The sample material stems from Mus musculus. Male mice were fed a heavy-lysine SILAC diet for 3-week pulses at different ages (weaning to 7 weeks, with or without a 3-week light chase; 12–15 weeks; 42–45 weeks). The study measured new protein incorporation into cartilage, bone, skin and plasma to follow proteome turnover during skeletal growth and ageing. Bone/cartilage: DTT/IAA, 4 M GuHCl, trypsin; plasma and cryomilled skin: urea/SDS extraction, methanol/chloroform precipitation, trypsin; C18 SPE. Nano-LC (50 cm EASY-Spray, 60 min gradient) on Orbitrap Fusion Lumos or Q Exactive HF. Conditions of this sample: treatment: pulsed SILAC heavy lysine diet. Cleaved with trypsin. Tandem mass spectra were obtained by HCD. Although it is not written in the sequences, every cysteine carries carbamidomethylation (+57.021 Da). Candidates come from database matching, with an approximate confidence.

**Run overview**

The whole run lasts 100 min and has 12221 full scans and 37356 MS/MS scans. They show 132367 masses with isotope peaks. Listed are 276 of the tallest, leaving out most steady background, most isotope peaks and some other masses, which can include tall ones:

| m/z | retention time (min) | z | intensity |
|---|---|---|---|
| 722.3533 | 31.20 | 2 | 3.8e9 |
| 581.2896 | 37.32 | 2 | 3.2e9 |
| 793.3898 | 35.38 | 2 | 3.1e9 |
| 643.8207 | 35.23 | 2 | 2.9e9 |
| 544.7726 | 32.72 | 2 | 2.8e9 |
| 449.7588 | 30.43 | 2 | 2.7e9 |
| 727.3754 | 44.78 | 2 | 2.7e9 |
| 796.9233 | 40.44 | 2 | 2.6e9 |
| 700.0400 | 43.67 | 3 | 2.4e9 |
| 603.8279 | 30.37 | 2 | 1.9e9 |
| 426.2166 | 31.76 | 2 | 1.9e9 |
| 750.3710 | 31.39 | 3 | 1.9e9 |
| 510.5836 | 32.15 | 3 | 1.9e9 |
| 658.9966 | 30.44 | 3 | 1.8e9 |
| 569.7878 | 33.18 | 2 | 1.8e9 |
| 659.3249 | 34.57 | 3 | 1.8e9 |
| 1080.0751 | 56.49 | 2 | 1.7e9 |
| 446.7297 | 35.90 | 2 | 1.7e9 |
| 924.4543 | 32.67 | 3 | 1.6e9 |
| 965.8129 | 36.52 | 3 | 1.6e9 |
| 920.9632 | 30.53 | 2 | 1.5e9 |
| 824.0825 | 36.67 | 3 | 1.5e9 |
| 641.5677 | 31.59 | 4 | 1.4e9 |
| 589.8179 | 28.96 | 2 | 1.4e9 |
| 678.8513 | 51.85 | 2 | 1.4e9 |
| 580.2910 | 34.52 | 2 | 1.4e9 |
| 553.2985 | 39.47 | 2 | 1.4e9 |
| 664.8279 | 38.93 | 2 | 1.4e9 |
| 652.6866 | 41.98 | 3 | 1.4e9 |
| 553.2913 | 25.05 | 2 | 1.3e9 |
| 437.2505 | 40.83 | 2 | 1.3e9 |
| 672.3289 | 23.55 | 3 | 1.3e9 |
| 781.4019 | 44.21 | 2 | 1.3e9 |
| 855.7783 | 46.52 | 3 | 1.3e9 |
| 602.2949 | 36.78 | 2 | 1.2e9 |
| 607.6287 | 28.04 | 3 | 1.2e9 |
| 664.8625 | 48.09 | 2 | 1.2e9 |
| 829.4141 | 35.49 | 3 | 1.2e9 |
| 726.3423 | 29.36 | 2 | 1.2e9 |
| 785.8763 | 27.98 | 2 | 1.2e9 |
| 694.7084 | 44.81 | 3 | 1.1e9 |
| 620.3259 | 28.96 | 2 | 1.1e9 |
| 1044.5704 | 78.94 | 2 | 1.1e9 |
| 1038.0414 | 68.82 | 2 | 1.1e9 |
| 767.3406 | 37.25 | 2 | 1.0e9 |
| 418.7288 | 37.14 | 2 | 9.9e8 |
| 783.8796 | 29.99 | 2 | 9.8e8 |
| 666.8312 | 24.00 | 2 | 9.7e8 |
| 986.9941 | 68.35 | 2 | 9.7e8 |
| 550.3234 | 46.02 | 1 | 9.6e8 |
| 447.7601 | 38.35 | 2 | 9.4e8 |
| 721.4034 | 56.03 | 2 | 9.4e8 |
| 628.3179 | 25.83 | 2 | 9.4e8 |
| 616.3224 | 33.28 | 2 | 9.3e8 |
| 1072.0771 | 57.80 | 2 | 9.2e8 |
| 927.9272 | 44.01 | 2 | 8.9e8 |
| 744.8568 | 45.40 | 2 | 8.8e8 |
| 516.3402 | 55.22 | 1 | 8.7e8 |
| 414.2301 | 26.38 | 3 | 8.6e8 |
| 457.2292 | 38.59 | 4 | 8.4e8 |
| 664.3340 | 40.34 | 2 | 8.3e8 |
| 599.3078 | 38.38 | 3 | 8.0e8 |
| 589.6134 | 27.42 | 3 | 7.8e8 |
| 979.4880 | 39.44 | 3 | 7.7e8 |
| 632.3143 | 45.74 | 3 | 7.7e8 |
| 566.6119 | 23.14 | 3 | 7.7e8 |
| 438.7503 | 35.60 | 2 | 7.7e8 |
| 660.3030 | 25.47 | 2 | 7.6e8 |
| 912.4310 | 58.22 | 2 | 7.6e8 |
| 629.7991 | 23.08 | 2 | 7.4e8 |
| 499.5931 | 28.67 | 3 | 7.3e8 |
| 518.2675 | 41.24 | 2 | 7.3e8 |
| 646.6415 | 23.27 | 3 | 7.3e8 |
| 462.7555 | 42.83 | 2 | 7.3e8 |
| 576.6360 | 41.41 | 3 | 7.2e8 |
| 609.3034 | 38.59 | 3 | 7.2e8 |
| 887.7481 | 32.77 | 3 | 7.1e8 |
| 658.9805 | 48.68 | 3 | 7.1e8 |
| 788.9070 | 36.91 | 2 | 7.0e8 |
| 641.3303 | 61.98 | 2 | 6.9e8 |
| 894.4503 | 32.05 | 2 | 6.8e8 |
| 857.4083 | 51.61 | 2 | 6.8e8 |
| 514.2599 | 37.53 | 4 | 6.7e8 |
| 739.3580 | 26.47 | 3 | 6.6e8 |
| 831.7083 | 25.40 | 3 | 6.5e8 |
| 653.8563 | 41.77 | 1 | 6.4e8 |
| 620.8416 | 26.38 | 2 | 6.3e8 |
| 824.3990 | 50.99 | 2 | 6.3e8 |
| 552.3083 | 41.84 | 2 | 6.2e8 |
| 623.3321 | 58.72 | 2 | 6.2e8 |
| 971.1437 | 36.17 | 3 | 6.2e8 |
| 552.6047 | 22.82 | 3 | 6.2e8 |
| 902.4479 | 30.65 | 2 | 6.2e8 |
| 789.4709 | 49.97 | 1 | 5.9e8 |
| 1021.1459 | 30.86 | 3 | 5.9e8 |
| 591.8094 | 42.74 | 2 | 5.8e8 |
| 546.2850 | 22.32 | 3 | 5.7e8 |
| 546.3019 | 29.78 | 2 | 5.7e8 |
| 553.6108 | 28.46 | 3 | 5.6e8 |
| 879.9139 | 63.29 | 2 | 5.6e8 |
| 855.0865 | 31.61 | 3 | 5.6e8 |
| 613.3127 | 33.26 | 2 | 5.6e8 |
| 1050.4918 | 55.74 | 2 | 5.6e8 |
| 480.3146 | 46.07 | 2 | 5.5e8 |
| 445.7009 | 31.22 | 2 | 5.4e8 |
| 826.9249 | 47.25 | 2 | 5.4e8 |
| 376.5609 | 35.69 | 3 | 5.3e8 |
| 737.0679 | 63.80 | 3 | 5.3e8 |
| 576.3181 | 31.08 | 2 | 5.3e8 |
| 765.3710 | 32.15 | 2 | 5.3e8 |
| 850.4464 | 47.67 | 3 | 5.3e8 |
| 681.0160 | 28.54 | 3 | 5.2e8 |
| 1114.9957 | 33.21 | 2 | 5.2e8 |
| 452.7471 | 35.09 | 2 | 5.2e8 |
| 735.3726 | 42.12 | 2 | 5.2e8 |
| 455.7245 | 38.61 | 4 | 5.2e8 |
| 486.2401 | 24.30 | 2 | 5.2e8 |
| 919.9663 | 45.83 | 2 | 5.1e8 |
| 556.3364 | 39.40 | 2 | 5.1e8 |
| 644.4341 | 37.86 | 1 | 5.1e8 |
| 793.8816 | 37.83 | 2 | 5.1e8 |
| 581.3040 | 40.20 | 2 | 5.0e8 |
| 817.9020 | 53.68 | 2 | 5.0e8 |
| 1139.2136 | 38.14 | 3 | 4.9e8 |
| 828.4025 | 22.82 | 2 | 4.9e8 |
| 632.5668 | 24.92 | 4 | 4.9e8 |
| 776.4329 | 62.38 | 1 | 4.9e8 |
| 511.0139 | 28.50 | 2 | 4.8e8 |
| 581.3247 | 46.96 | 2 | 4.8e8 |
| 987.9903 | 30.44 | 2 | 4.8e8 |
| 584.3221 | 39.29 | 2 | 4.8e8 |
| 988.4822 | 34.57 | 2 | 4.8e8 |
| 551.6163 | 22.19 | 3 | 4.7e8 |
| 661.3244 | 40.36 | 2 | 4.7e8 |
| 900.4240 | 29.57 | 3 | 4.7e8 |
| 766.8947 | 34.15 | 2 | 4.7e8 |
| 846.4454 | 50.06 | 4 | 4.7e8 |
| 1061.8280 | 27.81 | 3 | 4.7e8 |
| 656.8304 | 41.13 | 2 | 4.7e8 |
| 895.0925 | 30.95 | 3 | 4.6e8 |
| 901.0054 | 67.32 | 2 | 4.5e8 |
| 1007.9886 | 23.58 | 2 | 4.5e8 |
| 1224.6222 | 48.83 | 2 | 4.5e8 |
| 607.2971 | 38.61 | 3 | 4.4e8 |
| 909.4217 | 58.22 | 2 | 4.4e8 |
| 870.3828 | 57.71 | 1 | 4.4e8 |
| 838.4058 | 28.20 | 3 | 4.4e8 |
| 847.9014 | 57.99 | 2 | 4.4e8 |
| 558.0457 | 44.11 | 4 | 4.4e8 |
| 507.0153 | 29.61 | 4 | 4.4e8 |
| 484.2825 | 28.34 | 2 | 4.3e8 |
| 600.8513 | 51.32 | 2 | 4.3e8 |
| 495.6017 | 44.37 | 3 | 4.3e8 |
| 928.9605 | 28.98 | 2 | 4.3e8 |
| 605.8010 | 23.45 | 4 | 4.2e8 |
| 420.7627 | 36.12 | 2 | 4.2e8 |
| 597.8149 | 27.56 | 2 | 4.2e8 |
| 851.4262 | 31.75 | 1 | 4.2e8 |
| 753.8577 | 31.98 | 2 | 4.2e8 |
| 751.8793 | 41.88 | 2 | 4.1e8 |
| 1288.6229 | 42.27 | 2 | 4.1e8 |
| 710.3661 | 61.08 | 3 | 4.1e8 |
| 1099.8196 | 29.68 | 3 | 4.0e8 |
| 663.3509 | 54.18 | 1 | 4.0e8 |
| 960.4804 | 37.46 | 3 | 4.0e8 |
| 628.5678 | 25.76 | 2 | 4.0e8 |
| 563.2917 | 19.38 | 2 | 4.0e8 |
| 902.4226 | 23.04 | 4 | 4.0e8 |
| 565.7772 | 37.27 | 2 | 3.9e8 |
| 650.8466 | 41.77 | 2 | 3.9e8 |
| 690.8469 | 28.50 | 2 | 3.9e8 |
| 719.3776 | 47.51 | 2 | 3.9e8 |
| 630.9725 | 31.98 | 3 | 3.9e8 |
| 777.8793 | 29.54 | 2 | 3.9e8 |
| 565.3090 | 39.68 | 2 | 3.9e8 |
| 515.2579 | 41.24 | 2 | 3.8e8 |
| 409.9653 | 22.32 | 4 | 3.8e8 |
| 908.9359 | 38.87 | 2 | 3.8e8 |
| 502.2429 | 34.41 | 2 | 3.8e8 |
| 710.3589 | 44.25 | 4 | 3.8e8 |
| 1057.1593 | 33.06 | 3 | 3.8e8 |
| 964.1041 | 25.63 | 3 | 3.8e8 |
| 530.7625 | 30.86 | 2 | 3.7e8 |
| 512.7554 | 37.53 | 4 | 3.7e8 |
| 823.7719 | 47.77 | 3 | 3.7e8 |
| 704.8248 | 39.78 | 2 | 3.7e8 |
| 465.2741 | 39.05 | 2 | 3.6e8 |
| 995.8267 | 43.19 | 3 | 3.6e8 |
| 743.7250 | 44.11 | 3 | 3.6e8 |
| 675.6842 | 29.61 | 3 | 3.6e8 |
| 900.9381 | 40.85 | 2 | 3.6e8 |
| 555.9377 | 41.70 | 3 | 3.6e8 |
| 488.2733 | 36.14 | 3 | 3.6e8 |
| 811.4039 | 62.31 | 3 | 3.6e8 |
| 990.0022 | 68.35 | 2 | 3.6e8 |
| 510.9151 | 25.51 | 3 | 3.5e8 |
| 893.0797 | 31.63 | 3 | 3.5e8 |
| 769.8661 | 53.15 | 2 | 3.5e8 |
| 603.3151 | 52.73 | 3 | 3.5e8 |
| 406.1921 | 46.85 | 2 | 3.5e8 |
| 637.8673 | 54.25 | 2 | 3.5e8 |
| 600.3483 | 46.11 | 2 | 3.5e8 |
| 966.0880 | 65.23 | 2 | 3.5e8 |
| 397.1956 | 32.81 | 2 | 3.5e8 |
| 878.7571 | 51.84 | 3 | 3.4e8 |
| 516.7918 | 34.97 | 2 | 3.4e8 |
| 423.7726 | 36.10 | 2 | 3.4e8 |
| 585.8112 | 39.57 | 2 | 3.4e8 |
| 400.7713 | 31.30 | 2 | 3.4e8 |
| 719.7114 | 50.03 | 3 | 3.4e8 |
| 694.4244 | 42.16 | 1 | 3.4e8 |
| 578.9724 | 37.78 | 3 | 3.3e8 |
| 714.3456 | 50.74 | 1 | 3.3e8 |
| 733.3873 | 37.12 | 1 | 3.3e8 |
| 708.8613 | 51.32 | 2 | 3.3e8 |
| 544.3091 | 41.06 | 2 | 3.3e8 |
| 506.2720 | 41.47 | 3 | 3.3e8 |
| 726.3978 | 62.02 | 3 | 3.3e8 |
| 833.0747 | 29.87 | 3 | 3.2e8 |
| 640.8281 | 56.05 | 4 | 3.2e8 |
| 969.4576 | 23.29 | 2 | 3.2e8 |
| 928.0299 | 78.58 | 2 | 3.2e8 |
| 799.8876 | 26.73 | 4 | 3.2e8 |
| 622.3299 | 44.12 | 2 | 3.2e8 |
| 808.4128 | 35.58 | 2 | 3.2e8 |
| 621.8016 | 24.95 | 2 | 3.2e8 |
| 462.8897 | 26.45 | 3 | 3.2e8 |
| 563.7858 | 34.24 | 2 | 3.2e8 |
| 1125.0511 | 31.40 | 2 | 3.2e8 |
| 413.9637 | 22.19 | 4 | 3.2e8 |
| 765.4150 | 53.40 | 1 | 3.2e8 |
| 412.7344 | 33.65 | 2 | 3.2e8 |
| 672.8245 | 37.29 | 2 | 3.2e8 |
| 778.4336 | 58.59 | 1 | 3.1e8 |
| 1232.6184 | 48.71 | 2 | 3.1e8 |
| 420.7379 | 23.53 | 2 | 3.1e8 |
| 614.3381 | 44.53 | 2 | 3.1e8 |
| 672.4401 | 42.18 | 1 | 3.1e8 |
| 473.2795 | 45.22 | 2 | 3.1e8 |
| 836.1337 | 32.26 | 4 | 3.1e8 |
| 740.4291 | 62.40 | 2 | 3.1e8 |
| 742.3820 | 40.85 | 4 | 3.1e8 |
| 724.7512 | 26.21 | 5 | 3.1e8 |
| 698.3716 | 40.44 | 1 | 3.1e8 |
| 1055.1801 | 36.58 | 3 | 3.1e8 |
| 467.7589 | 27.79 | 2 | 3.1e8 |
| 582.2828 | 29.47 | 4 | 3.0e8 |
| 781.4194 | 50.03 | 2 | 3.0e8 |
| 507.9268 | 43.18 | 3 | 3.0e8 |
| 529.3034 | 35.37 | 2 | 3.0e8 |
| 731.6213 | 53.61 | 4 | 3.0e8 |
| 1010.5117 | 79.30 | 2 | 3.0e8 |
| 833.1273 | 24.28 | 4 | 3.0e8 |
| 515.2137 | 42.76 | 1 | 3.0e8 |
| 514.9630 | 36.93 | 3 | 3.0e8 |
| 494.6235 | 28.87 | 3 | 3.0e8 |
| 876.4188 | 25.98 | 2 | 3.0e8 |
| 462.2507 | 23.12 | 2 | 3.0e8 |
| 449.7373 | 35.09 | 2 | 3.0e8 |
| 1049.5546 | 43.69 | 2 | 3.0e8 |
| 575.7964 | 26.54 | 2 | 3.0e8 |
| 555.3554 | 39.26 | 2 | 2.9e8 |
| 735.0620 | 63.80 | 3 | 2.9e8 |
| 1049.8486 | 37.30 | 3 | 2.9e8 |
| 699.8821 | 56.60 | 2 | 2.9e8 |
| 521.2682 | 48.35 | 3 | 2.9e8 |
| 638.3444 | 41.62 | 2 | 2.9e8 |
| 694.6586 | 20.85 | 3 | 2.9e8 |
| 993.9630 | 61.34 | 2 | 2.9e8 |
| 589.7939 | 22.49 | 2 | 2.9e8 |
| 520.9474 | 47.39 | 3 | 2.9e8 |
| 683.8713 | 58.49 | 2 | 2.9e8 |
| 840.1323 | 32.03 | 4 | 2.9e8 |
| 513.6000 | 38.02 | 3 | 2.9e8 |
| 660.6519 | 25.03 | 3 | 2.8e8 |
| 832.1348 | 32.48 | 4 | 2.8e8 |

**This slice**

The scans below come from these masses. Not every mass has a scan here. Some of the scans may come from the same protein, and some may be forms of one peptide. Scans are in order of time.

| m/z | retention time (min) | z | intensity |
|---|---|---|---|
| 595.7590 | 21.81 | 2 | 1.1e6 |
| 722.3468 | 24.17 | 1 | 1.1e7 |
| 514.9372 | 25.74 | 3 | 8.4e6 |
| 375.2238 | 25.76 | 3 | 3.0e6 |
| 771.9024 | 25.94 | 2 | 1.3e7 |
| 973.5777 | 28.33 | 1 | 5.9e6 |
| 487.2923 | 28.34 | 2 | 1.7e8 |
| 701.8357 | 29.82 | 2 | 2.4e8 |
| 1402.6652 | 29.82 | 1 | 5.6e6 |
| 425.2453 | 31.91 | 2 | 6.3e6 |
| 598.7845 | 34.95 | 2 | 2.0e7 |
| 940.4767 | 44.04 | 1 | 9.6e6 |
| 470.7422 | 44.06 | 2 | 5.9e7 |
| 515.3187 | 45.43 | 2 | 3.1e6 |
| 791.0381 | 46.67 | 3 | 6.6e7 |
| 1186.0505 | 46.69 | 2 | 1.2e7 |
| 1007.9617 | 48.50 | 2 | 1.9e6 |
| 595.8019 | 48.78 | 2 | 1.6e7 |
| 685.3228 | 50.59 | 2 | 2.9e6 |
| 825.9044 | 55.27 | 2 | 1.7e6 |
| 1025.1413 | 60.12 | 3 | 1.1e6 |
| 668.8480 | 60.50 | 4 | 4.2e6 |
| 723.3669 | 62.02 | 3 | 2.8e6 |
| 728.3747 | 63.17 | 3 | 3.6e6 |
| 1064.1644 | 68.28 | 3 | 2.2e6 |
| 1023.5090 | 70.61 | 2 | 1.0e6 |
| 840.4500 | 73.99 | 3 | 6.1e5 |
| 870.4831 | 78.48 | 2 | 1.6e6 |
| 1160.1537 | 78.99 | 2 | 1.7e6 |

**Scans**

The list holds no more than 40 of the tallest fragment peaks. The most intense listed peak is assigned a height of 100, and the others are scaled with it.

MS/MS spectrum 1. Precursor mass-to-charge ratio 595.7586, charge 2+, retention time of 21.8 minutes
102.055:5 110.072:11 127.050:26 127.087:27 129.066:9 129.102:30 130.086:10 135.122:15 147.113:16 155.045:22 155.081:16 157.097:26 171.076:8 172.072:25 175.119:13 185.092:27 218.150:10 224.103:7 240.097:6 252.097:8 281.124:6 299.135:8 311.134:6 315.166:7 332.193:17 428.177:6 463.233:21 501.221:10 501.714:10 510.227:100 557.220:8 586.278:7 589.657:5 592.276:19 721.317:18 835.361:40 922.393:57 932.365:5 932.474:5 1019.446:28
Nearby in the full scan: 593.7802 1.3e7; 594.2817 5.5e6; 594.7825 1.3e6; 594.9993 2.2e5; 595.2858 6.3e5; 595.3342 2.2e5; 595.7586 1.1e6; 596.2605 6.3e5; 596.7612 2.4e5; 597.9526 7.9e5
Fragment assignments:
102.055 Imm-E
129.102 y1-H2O
130.086 y1-NH3
147.113 y1
155.045 b2-NH3
157.097 internal PS-CO
172.072 b2
185.092 internal PS
218.150 y2
252.097 b3-NH3
281.124 internal NPS-H2O
299.135 internal NPS
315.166 y3-NH3
332.193 y3
428.177 internal PSNE
463.233 y4
501.221 y9-H2O++
501.714 y9-NH3++
510.227 y9++
557.220 internal PSNEE
592.276 y5
721.317 y6
835.361 y7
922.393 y8
1019.446 y9
Peptide candidates:
#1 GNPSNEEMNAK: 0.99

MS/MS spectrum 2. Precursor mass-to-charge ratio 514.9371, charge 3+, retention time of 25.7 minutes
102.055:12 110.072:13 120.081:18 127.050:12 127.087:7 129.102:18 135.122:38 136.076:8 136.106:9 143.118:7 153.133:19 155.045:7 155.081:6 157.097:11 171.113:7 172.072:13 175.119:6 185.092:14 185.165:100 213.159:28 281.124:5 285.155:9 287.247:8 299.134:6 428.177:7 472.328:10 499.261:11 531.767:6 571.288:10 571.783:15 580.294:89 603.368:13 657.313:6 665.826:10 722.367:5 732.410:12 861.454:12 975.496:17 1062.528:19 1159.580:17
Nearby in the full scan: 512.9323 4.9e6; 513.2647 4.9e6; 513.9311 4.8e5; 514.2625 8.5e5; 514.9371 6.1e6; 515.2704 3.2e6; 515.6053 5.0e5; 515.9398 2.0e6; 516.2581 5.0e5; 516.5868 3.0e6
Fragment assignments:
102.055 Imm-E
135.122 y1-H2O
136.106 y1-NH3
143.118 internal LG-CO
153.133 y1
157.097 internal PS-CO
171.113 internal LG
172.072 internal GN
185.092 internal PS
185.165 a2
213.159 b2
281.124 internal NPS-H2O
285.155 internal LGN
287.247 y2
299.134 internal NPS
428.177 internal PSNE
472.328 y4
531.767 y9++
571.288 y10-H2O++
571.783 y10-NH3++
580.294 y10++
603.368 y5
657.313 y12-NH3++
665.826 y12++
722.367 y13++
732.410 y6
861.454 y7
975.496 y8
1062.528 y9
1159.580 y10
Peptide candidates:
#1 VLGNPSNEEMNAK[+6.0201]K[+6.0201]: 0.99

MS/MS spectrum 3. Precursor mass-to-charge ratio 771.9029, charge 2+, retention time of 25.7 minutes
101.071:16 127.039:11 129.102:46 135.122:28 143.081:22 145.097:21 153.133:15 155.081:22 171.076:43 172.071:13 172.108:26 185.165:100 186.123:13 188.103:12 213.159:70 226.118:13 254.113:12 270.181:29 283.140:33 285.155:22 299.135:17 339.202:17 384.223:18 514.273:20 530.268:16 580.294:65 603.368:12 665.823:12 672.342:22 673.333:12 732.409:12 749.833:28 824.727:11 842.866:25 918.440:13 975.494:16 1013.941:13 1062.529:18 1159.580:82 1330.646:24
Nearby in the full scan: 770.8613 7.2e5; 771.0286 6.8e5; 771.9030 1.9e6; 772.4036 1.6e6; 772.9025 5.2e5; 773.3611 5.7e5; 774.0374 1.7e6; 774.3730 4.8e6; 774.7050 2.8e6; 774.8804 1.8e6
Same neutral mass as scan 2, at another charge and at about the same time. Recurring here: that scan's y1, y5, y6, y8, y9, y10, y10++ and y12++.
Fragment assignments:
135.122 y1-H2O
153.133 y1
172.071 internal GN
185.165 a2
213.159 b2
270.181 b3
285.155 internal LGN
299.135 internal NPS
384.223 b4
580.294 y10++
603.368 y5
665.823 y12++
732.409 y6
975.494 y8
1062.529 y9
1159.580 y10
1330.646 y12
Peptide candidates:
#1 VLGNPSNEEMNAK[+6.0201]K[+6.0201]: 0.99

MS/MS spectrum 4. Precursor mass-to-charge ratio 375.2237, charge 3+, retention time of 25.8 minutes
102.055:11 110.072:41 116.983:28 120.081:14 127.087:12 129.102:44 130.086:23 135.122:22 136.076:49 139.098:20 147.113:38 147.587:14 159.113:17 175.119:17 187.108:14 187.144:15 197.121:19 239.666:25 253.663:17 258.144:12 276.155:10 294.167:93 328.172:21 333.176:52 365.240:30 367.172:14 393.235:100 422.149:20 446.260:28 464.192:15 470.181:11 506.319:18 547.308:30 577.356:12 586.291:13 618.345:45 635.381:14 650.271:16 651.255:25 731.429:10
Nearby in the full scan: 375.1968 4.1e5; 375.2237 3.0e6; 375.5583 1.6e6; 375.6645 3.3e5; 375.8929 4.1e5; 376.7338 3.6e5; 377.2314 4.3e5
Fragment assignments:
102.055 Imm-E
110.072 Imm-H
129.102 y1-H2O
130.086 y1-NH3
147.113 y1
147.587 b2++
197.121 b3++
253.663 b4++
258.144 y2-H2O
276.155 y2
294.167 b2
333.176 y3
365.240 a3
393.235 b3
446.260 y4
506.319 b4
547.308 y5
577.356 b5
618.345 y6
731.429 y7
Peptide candidates:
#1 RHVLATLGEK: 0.99

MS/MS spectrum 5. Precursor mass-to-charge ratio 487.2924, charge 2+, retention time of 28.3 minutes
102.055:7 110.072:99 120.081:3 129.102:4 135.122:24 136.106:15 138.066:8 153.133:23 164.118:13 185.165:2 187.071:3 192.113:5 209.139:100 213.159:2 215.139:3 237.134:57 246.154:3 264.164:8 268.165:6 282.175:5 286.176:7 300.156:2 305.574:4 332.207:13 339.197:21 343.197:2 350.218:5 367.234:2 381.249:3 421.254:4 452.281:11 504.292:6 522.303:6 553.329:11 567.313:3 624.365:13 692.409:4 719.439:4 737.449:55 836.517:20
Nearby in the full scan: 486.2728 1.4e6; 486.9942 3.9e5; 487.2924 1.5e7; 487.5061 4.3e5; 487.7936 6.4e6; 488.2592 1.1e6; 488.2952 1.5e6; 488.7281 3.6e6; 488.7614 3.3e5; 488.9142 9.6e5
Fragment assignments:
102.055 Imm-E
110.072 Imm-H
135.122 y1-H2O
136.106 y1-NH3
153.133 y1
185.165 internal VL-CO
187.071 internal GE
209.139 a2
213.159 internal VL
215.139 internal TL
237.134 b2
264.164 y2-H2O
268.165 y5-H2O++
282.175 y2
286.176 internal LAT
300.156 internal LGE
332.207 b3-H2O
339.197 y3
343.197 internal ATLG
350.218 b3
421.254 b4
452.281 y4
504.292 b5-H2O
522.303 b5
553.329 y5
624.365 y6
692.409 b7
719.439 y7-H2O
737.449 y7
836.517 y8
Peptide candidates:
#1 HVLATLGEK[+6.0201]: 0.99

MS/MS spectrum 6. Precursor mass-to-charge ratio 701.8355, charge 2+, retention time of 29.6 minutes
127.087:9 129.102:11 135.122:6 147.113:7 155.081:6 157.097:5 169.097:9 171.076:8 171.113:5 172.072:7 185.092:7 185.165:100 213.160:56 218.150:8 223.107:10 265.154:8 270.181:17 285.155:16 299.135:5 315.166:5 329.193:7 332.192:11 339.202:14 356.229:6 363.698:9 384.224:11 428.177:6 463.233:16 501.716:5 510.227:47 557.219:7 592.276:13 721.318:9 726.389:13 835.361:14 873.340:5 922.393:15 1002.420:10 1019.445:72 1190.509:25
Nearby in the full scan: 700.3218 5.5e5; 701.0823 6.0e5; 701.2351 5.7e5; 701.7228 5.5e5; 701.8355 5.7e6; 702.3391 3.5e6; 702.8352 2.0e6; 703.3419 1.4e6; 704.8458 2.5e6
Against scan 1, this peptide measures about 212.15 Da heavier. The peaks in common include that scan's y3, y4, y5, y6, y7, y8, y9 and y9++. Moved by the same mass: scan 1's b2 to 384.224 (b4 here).
Fragment assignments:
129.102 y1-H2O
147.113 y1
157.097 internal PS-CO
171.113 internal LG
172.072 internal GN
185.092 internal PS
185.165 a2
213.160 b2
218.150 y2
270.181 b3
285.155 internal LGN
299.135 internal NPS
315.166 y3-NH3
332.192 y3
356.229 a4
384.224 b4
428.177 internal PSNE
463.233 y4
501.716 y9-NH3++
510.227 y9++
557.219 internal PSNEE
592.276 y5
721.318 y6
835.361 y7
922.393 y8
1002.420 y9-NH3
1019.445 y9
1190.509 y11
Peptide candidates:
#1 VLGNPSNEEMNAK: 0.99

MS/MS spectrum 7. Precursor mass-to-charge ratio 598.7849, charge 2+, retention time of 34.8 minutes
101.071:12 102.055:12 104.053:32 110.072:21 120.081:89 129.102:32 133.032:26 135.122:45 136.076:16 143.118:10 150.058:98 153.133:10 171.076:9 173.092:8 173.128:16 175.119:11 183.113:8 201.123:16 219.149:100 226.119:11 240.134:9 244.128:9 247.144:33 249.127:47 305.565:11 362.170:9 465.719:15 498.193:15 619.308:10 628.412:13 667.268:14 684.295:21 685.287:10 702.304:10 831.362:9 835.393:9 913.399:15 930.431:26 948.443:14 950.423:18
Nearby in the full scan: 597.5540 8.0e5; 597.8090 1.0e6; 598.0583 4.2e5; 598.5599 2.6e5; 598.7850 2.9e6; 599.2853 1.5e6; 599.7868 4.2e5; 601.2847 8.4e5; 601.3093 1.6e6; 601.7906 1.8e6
Fragment assignments:
102.055 Imm-E
104.053 Imm-M
120.081 Imm-F
150.058 y1
173.128 internal TV-CO
183.113 internal TV-H2O
201.123 internal TV
219.149 a2
244.128 internal DK
247.144 b2
249.127 y2
362.170 b3
465.719 b9-H2O++
619.308 b5
835.393 y8
930.431 b9-H2O
948.443 b9
950.423 y9
Peptide candidates:
#1 VFDKEGNGTVM: 0.99

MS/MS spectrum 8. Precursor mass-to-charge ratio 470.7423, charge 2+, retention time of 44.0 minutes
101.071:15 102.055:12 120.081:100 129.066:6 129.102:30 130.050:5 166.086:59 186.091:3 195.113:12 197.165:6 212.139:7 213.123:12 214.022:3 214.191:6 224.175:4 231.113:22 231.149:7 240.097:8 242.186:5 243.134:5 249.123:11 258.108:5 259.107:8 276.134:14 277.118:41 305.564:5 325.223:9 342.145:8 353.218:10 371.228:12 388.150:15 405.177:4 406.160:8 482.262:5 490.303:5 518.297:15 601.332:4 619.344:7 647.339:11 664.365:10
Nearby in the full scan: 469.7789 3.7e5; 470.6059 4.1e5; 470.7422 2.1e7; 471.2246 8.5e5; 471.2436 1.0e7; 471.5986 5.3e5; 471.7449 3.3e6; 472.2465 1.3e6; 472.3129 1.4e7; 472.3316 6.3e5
Fragment assignments:
101.071 Imm-Q
102.055 Imm-E
120.081 Imm-F
166.086 y1
214.191 a2
224.175 b2-H2O
240.097 internal EQ-H2O
242.186 b2
243.134 internal IE
258.108 internal EQ
276.134 y2-H2O
277.118 y2-NH3
353.218 b3-H2O
371.228 b3
405.177 y3-H2O
406.160 y3-NH3
490.303 a4
518.297 b4
619.344 a5
647.339 b5
Peptide candidates:
#1 KIEFEQF: 0.98

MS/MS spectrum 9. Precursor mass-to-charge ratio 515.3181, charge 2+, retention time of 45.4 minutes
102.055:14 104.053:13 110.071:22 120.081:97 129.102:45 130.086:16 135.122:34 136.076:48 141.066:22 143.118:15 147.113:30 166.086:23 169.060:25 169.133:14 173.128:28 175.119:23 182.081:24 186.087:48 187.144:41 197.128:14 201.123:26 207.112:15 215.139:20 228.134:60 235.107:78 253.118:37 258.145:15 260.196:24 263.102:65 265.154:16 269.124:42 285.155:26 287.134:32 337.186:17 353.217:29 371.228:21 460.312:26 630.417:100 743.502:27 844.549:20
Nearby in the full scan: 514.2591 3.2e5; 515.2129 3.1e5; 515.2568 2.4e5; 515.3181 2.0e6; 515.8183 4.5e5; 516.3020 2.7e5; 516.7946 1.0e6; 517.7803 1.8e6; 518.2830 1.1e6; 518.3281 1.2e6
Fragment assignments:
129.102 y1-H2O
130.086 y1-NH3
147.113 y1
169.060 b2-NH3
186.087 b2
258.145 internal GIS
260.196 y2
269.124 b3-H2O
287.134 b3
371.228 internal IGIS
460.312 y4
630.417 y6
743.502 y7
844.549 y8
Peptide candidates:
#1 ANTIGISLIK: 0.99

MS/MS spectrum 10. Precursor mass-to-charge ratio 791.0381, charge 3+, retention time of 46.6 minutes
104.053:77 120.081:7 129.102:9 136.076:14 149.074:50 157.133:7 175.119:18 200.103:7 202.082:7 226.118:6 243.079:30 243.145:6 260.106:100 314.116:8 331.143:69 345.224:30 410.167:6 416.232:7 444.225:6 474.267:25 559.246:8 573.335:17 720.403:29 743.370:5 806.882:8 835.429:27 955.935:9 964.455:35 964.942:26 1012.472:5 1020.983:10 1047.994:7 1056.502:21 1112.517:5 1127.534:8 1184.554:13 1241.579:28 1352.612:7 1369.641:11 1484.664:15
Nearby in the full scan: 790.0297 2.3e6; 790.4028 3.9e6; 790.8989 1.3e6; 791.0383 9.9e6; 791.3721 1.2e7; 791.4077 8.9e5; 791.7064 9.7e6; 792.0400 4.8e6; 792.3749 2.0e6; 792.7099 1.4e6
Fragment assignments:
104.053 Imm-M
120.081 Imm-F
136.076 Imm-Y
175.119 y1
200.103 internal QA
202.082 internal SN
243.079 b2-NH3
243.145 internal NK
260.106 b2
314.116 b3-NH3
331.143 b3
345.224 y3
416.232 a4
444.225 b4
474.267 y4
573.335 y5
720.403 y6
806.882 y14++
835.429 y7
955.935 y17-NH3++
1012.472 y18-NH3++
1020.983 y18++
1047.994 y19-NH3++
1056.502 y19++
1112.517 b10-H2O
1127.534 y9
1184.554 y10
1241.579 y11
1352.612 y12-NH3
1369.641 y12
1484.664 y13
Peptide candidates:
#1 MQAISNNKDQGGYEDFVEGLR: 0.99

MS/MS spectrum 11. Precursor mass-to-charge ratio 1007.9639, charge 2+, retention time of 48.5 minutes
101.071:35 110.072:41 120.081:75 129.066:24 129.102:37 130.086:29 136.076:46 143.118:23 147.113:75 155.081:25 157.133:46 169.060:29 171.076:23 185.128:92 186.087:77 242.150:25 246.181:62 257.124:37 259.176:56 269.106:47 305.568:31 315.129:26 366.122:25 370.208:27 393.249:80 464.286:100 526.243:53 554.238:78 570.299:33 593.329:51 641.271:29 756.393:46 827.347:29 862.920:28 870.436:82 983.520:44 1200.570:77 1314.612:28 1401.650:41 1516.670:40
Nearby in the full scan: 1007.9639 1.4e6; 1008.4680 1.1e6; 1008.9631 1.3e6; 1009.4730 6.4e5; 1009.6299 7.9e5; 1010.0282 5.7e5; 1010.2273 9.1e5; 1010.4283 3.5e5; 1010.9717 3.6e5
Fragment assignments:
101.071 Imm-Q
120.081 Imm-F
129.066 internal AG
129.102 y1-H2O
130.086 y1-NH3
136.076 Imm-Y
147.113 y1
157.133 a2
185.128 b2
186.087 internal GQ
242.150 b3
246.181 y2
257.124 internal AGQ
315.129 internal GQE
370.208 b4
393.249 y3
464.286 y4
593.329 y5
756.393 y6
870.436 y7
983.520 y8
1200.570 y10
1314.612 y11
1401.650 y12
1516.670 y13
Peptide candidates:
#1 LAGQEDSNGCINYEAFVK: 0.99

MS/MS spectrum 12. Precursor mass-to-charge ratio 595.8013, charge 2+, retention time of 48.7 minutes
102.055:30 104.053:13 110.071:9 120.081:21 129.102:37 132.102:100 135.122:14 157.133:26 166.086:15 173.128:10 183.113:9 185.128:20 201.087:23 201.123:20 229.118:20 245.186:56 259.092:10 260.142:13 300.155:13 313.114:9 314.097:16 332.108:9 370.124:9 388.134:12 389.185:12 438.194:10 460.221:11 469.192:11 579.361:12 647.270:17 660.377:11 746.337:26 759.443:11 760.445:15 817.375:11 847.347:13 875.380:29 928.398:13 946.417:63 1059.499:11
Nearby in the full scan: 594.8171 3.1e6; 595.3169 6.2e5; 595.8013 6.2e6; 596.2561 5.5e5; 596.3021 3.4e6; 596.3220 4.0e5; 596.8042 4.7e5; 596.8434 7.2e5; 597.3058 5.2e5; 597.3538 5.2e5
Fragment assignments:
102.055 Imm-E
104.053 Imm-M
132.102 y1
157.133 internal AL-CO
185.128 internal AL
201.087 internal EA
201.123 internal EV-CO
229.118 internal EV
245.186 y2
259.092 internal EE
260.142 b2
300.155 internal VEA
370.124 internal EEE-H2O
388.134 internal EEE
389.185 b3
438.194 b7++
647.270 b5
746.337 b6
875.380 b7
928.398 b8-H2O
946.417 b8
1059.499 b9
Peptide candidates:
#1 MKEEEVEALL: 0.99

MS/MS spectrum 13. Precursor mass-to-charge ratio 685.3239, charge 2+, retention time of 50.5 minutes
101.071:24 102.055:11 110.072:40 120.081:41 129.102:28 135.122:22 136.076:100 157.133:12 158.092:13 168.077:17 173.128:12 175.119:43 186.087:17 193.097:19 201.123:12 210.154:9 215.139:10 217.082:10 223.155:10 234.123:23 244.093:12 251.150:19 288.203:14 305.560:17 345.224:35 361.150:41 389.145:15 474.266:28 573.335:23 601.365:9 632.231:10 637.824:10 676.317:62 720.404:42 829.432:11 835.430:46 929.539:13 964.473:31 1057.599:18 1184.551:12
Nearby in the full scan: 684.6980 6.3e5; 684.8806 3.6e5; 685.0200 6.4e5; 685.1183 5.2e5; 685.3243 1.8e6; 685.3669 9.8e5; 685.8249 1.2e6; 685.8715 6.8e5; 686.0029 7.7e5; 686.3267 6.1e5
Against scan 10, this peptide measures about 1001.46 Da lighter. Shared peaks include scan 10's y1, y3, y4, y5, y6, y7 and y10.
Fragment assignments:
101.071 a1
102.055 Imm-E
120.081 Imm-F
136.076 Imm-Y
158.092 a2
168.077 b2-H2O
175.119 y1
186.087 b2
288.203 y2
345.224 y3
389.145 b4-NH3
474.266 y4
573.335 y5
632.231 b6-H2O
676.317 prec-H2O++
720.404 y6
835.430 y7
964.473 y8
1184.551 y10
Peptide candidates:
#1 QGGYEDFVEGLR: 0.99

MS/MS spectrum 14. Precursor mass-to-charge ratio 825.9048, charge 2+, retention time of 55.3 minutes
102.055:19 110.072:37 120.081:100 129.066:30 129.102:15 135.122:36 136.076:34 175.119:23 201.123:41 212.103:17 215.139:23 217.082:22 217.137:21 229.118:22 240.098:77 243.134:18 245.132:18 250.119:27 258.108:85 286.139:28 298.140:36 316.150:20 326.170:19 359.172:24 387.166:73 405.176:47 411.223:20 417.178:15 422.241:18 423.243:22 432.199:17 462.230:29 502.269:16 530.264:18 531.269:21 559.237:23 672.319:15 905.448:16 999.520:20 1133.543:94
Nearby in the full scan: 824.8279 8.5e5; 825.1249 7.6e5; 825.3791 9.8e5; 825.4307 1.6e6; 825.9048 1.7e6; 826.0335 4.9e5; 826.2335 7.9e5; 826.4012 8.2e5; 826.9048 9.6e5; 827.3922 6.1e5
Fragment assignments:
102.055 a1
120.081 Imm-F
129.102 y1-H2O
201.123 internal IS
240.098 b2-H2O
258.108 b2
387.166 b3-H2O
405.176 b3
462.230 y4
559.237 internal PMMQA
672.319 internal PMMQAI
905.448 y8
1133.543 y10
Peptide candidates:
#1 EQFLPMMQAISNNK: 0.85

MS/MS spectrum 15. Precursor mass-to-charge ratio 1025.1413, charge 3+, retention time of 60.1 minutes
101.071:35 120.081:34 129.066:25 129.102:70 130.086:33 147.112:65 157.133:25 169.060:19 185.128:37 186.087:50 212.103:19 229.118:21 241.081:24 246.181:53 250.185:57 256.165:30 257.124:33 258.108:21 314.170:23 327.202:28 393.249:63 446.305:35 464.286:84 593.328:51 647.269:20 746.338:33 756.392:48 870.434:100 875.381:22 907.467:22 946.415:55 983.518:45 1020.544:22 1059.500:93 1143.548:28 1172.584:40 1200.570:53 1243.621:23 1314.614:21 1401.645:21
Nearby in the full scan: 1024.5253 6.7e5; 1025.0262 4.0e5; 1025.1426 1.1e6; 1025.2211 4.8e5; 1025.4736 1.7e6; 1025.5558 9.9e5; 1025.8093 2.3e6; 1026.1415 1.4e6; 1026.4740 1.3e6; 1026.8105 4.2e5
Against scan 11, this peptide measures about 1058.49 Da heavier. The peaks in common include scan 11's y4, y5, y6, y7, y8, y10, y11 and y12. Shifted by that mass: scan 11's b2 to 1243.621 (b11 here).
Fragment assignments:
101.071 Imm-Q
120.081 Imm-F
129.066 internal AG
129.102 y1-H2O
130.086 y1-NH3
147.112 y1
157.133 internal AL-CO
185.128 internal AL
186.087 internal GQ
229.118 internal EV
246.181 y2
257.124 internal AGQ
258.108 internal QE
314.170 internal EAL
393.249 y3
464.286 y4
593.328 y5
647.269 b5
746.338 b6
756.392 y6
870.434 y7
875.381 b7
946.415 b8
983.518 y8
1059.500 b9
1143.548 y9
1172.584 b10
1200.570 y10
1243.621 b11
1314.614 y11
1401.645 y12
Peptide candidates:
#1 MKEEEVEALLAGQEDSNGCINYEAFVK: 0.99

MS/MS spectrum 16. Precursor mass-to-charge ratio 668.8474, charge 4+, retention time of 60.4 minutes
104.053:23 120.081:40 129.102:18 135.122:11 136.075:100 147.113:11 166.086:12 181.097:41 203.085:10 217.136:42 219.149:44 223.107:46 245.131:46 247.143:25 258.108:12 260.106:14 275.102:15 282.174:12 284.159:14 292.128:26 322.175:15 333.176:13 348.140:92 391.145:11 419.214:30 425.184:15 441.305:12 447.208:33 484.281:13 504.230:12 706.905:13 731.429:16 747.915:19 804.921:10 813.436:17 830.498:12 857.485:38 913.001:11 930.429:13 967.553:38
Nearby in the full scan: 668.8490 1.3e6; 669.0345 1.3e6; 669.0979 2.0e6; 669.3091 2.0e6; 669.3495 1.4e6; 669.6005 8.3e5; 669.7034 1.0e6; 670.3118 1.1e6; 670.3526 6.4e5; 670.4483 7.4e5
Fragment assignments:
104.053 Imm-M
120.081 Imm-F
129.102 y1-H2O
147.113 y1
219.149 a2
247.143 b2
258.108 internal GAE
260.106 internal MGA
333.176 y3
484.281 y9++
731.429 y7
747.915 y14++
804.921 y15-NH3++
813.436 y15++
830.498 y8
930.429 b9-H2O
967.553 y9
Peptide candidates:
#1 VFDKEGNGTVMGAELR[+0.9840]HVLATLGEK: 0.40

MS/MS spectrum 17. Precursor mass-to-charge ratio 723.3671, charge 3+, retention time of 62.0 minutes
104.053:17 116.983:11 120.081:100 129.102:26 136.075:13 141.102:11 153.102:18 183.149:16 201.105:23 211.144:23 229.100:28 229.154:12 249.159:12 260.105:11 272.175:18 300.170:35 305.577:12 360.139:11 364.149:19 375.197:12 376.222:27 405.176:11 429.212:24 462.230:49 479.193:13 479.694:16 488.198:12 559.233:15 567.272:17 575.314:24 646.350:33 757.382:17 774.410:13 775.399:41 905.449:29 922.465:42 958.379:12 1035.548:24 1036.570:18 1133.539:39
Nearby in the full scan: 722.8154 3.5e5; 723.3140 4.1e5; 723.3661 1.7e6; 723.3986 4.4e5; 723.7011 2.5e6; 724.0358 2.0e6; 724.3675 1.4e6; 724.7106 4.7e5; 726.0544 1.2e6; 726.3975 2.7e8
Compared with scan 14, this peptide measures about 517.28 Da heavier. The peaks in common include that scan's y4, y8 and y10. Shifted by that mass: scan 14's b2 to 775.399 (b6 here), b3 to 922.465 (b7 here).
Fragment assignments:
104.053 Imm-M
120.081 Imm-F
129.102 y1-H2O
183.149 internal LP-CO
201.105 internal PM-CO
211.144 internal LP
229.100 internal PM
260.105 internal MQ
360.139 internal PMM
375.197 y3
405.176 internal FEQ
462.230 y4
488.198 internal PMMQ
559.233 internal PMMQA
567.272 y10++
575.314 y5
646.350 y6
757.382 b6-H2O
774.410 y7
775.399 b6
905.449 y8
922.465 b7
1035.548 b8
1133.539 y10
Peptide candidates:
#1 KIEFEQFLPMMQAISNNK: 0.99

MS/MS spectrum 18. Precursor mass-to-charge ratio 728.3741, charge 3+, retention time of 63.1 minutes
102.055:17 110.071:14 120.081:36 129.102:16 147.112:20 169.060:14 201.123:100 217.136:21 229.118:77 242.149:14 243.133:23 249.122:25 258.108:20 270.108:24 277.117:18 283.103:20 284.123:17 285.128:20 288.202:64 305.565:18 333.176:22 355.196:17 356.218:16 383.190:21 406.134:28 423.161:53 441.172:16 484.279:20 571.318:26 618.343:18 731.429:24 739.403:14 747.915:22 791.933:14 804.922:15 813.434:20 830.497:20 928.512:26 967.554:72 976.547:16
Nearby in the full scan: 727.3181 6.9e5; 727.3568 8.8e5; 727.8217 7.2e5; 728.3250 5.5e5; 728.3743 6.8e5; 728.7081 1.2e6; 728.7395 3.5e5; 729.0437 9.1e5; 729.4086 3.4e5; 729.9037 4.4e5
Fragment assignments:
102.055 a1
110.071 Imm-H
129.102 y1-H2O
147.112 y1
169.060 b2-H2O
258.108 internal GAE
283.103 b3-H2O
333.176 y3
441.172 b5-H2O
484.279 y9++
618.343 y6
731.429 y7
739.403 y14-NH3++
747.915 y14++
804.922 y15-NH3++
813.434 y15++
830.497 y8
967.554 y9
Peptide candidates:
#1 EGNGTVMGAELR[+0.9840]HVLATLGEK: 0.40

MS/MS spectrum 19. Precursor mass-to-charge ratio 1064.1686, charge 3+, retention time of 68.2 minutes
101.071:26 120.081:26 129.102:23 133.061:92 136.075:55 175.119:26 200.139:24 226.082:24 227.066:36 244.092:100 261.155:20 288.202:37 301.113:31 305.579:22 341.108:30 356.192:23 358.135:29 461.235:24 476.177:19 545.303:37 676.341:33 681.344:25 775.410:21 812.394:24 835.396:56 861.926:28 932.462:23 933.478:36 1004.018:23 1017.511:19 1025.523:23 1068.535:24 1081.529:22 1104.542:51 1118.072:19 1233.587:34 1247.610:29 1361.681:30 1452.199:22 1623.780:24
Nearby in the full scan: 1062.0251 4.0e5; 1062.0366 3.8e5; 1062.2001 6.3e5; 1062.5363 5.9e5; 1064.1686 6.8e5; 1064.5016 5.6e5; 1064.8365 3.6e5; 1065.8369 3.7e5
Fragment assignments:
101.071 Imm-Q
120.081 Imm-F
136.075 Imm-Y
175.119 y1
226.082 b2-H2O
227.066 b2-NH3
244.092 b2
288.202 y2
301.113 b3
341.108 b4-NH3
358.135 b4
545.303 y5
676.341 y6
681.344 y13++
775.410 y7
812.394 y15++
861.926 y16++
933.478 y9
1104.542 y11
1233.587 y12
1361.681 y13
1623.780 y15
Peptide candidates:
#1 DQGGYEDFVEGLRVFDKEGNGTVMGAELR via the M+2 peak: 0.99

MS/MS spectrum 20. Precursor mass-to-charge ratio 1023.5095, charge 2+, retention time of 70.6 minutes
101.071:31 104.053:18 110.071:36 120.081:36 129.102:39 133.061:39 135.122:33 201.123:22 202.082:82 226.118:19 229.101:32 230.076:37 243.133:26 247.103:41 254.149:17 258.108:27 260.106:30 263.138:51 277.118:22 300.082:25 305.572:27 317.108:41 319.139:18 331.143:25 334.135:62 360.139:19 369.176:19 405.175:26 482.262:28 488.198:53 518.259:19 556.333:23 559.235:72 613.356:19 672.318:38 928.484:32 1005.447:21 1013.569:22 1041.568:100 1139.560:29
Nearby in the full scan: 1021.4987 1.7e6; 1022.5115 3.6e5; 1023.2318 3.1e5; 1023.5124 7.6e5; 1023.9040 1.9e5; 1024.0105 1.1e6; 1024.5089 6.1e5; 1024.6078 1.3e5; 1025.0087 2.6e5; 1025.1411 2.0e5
Fragment assignments:
101.071 Imm-Q
104.053 Imm-M
120.081 Imm-F
135.122 y1-H2O
243.133 b2
1139.560 y10
Peptide candidates:
#1 IEFEQFLPMMQAISNNK[+6.0201]: 0.30

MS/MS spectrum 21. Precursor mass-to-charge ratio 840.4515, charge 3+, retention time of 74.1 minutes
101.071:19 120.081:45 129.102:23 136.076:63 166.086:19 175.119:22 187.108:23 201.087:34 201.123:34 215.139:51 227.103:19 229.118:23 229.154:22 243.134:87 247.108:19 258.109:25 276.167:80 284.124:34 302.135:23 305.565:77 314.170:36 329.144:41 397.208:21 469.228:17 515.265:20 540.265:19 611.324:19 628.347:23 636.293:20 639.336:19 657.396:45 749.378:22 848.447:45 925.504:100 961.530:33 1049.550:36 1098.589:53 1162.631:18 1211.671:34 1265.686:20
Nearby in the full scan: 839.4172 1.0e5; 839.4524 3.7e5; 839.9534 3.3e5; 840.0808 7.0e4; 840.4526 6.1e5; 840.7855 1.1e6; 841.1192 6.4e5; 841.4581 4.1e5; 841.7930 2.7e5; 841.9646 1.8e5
Fragment assignments:
101.071 Imm-Q
175.119 y1
201.087 internal EA
215.139 a2
227.103 internal PE
243.134 b2
258.109 internal EQ
276.167 y2
314.170 b3
329.144 internal AEQ
469.228 internal PELE
540.265 internal PELEA
636.293 y6
639.336 internal PELEAV
749.378 y7
848.447 y8
925.504 y17++
961.530 y9
1098.589 y10
1211.671 y11
Peptide candidates:
#1 IEAEQVPELEAVLHLVIASSDTR: 0.99

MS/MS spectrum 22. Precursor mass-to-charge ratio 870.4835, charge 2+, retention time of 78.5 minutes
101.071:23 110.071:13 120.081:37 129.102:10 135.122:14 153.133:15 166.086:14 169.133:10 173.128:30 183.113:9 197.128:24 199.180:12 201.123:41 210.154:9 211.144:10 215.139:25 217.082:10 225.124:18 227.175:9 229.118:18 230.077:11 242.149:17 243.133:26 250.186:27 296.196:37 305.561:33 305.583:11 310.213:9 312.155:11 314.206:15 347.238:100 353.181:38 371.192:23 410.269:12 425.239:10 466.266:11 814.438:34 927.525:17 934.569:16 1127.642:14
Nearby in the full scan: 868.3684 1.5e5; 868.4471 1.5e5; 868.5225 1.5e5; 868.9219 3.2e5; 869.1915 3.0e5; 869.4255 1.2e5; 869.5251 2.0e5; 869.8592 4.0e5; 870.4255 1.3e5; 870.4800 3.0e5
Fragment assignments:
101.071 Imm-Q
120.081 Imm-F
135.122 y1-H2O
153.133 y1
210.154 y2
215.139 a2
225.124 b2-H2O
242.149 internal LGA
243.133 b2
296.196 internal SLL-H2O
314.206 internal SLL
353.181 b3-H2O
371.192 b3
410.269 y4
466.266 b4-H2O
814.438 y8
927.525 y9
1127.642 y11
Peptide candidates:
#1 ELQLESLLGAFESLGK[+6.0201]: 0.99

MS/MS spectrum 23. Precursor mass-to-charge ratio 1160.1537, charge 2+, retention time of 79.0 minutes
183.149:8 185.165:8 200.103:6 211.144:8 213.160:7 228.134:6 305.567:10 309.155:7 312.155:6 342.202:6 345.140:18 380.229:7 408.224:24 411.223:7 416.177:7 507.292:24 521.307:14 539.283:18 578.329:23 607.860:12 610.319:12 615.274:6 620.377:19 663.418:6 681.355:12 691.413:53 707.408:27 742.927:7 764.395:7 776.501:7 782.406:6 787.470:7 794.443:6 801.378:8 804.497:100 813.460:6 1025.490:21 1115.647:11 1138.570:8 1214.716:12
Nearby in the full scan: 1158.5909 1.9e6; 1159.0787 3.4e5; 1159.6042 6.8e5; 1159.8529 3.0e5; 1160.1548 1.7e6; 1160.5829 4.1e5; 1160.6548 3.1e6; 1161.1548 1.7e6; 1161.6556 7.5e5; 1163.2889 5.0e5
Fragment assignments:
183.149 a2
185.165 internal LV-CO
200.103 internal QA
211.144 b2
213.160 internal LV
228.134 internal VQ
309.155 internal PPN
312.155 internal PDV
342.202 internal DIL
345.140 internal TGAD
408.224 internal PPNV
411.223 internal PDVV
507.292 internal PPNVV
521.307 b5
539.283 internal PDVVQ
578.329 internal PPNVVA
610.319 internal PDVVQA
620.377 b6
663.418 a7
691.413 b7
776.501 a8
787.470 b8-NH3
804.497 b8
1115.647 b11
1214.716 b12
Peptide candidates:
#1 LPPNVVAIPDVVQAATGADILVF: 0.90

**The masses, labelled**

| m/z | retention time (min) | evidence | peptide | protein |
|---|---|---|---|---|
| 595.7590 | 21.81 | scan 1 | GNPSNEEMNAK | Myl1 |
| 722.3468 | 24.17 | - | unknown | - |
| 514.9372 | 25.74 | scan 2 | VLGNPSNEEMNAK[+6.0201]K[+6.0201] | Myl1 |
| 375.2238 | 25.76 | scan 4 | RHVLATLGEK | Myl1 (or a close relative) |
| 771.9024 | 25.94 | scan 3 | VLGNPSNEEMNAK[+6.0201]K[+6.0201] | Myl1 |
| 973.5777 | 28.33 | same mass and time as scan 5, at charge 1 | HVLATLGEK[+6.0201] | Myl1 (or a close relative) |
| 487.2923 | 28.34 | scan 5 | HVLATLGEK[+6.0201] | Myl1 (or a close relative) |
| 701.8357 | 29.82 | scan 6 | VLGNPSNEEMNAK | Myl1 |
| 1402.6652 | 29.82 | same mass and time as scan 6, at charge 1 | VLGNPSNEEMNAK | Myl1 |
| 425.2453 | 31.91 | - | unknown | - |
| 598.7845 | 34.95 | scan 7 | VFDKEGNGTVM | Myl1 (or a close relative) |
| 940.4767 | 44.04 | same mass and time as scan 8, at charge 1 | KIEFEQF | Myl1 |
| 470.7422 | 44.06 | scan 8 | KIEFEQF | Myl1 |
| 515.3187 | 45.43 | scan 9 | ANTIGISLIK | Gpd1 |
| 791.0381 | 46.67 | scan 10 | MQAISNNKDQGGYEDFVEGLR | Myl1 |
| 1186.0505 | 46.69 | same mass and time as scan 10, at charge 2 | MQAISNNKDQGGYEDFVEGLR | Myl1 |
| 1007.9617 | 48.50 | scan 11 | LAGQEDSNGCINYEAFVK | Myl1 |
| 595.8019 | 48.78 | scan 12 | MKEEEVEALL | Myl1 |
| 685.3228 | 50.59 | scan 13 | QGGYEDFVEGLR | Myl1 |
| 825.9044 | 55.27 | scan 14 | EQFLPMMQAISNNK | Myl1 |
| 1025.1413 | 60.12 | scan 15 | MKEEEVEALLAGQEDSNGCINYEAFVK | Myl1 |
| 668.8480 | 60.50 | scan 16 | VFDKEGNGTVMGAELR[+0.9840]HVLATLGEK (only a guess) | Myl1, if the peptide is right |
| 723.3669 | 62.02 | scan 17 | KIEFEQFLPMMQAISNNK | Myl1 |
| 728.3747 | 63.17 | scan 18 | EGNGTVMGAELR[+0.9840]HVLATLGEK (only a guess) | Myl1, if the peptide is right |
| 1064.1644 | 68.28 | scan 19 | DQGGYEDFVEGLRVFDKEGNGTVMGAELR via the M+2 peak | Myl1 |
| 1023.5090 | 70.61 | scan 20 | IEFEQFLPMMQAISNNK[+6.0201] (only a guess) | Myl1, if the peptide is right |
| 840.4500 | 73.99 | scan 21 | IEAEQVPELEAVLHLVIASSDTR | Ecpas |
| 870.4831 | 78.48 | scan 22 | ELQLESLLGAFESLGK[+6.0201] | Ecpas |
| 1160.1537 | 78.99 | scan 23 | LPPNVVAIPDVVQAATGADILVF | Gpd1 |

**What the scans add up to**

- Scans 1, 2, 3, 4, 5, 6, 7, 8, 10, 11, 12, 13, 14, 15, 17 and 19: 15 peptides of Myosin light chain 1/3, skeletal muscle isoform (Myl1, P05977). These scans cover residues 88-183 of its 188 residues. 3 of the peptides could also come from a close relative. Scans 16, 18 and 20 may belong here too.
- Scans 9 and 23: 2 peptides of Glycerol-3-phosphate dehydrogenase [NAD(+)], cytoplasmic (Gpd1, P13707). These scans cover residues 69-91 and 111-120 of its 349 residues.
- Scans 21 and 22: 2 peptides of Proteasome adapter and scaffold protein ECM29 (Ecpas, Q6PDI5). These scans cover residues 246-268 and 1681-1696 of its 1840 residues.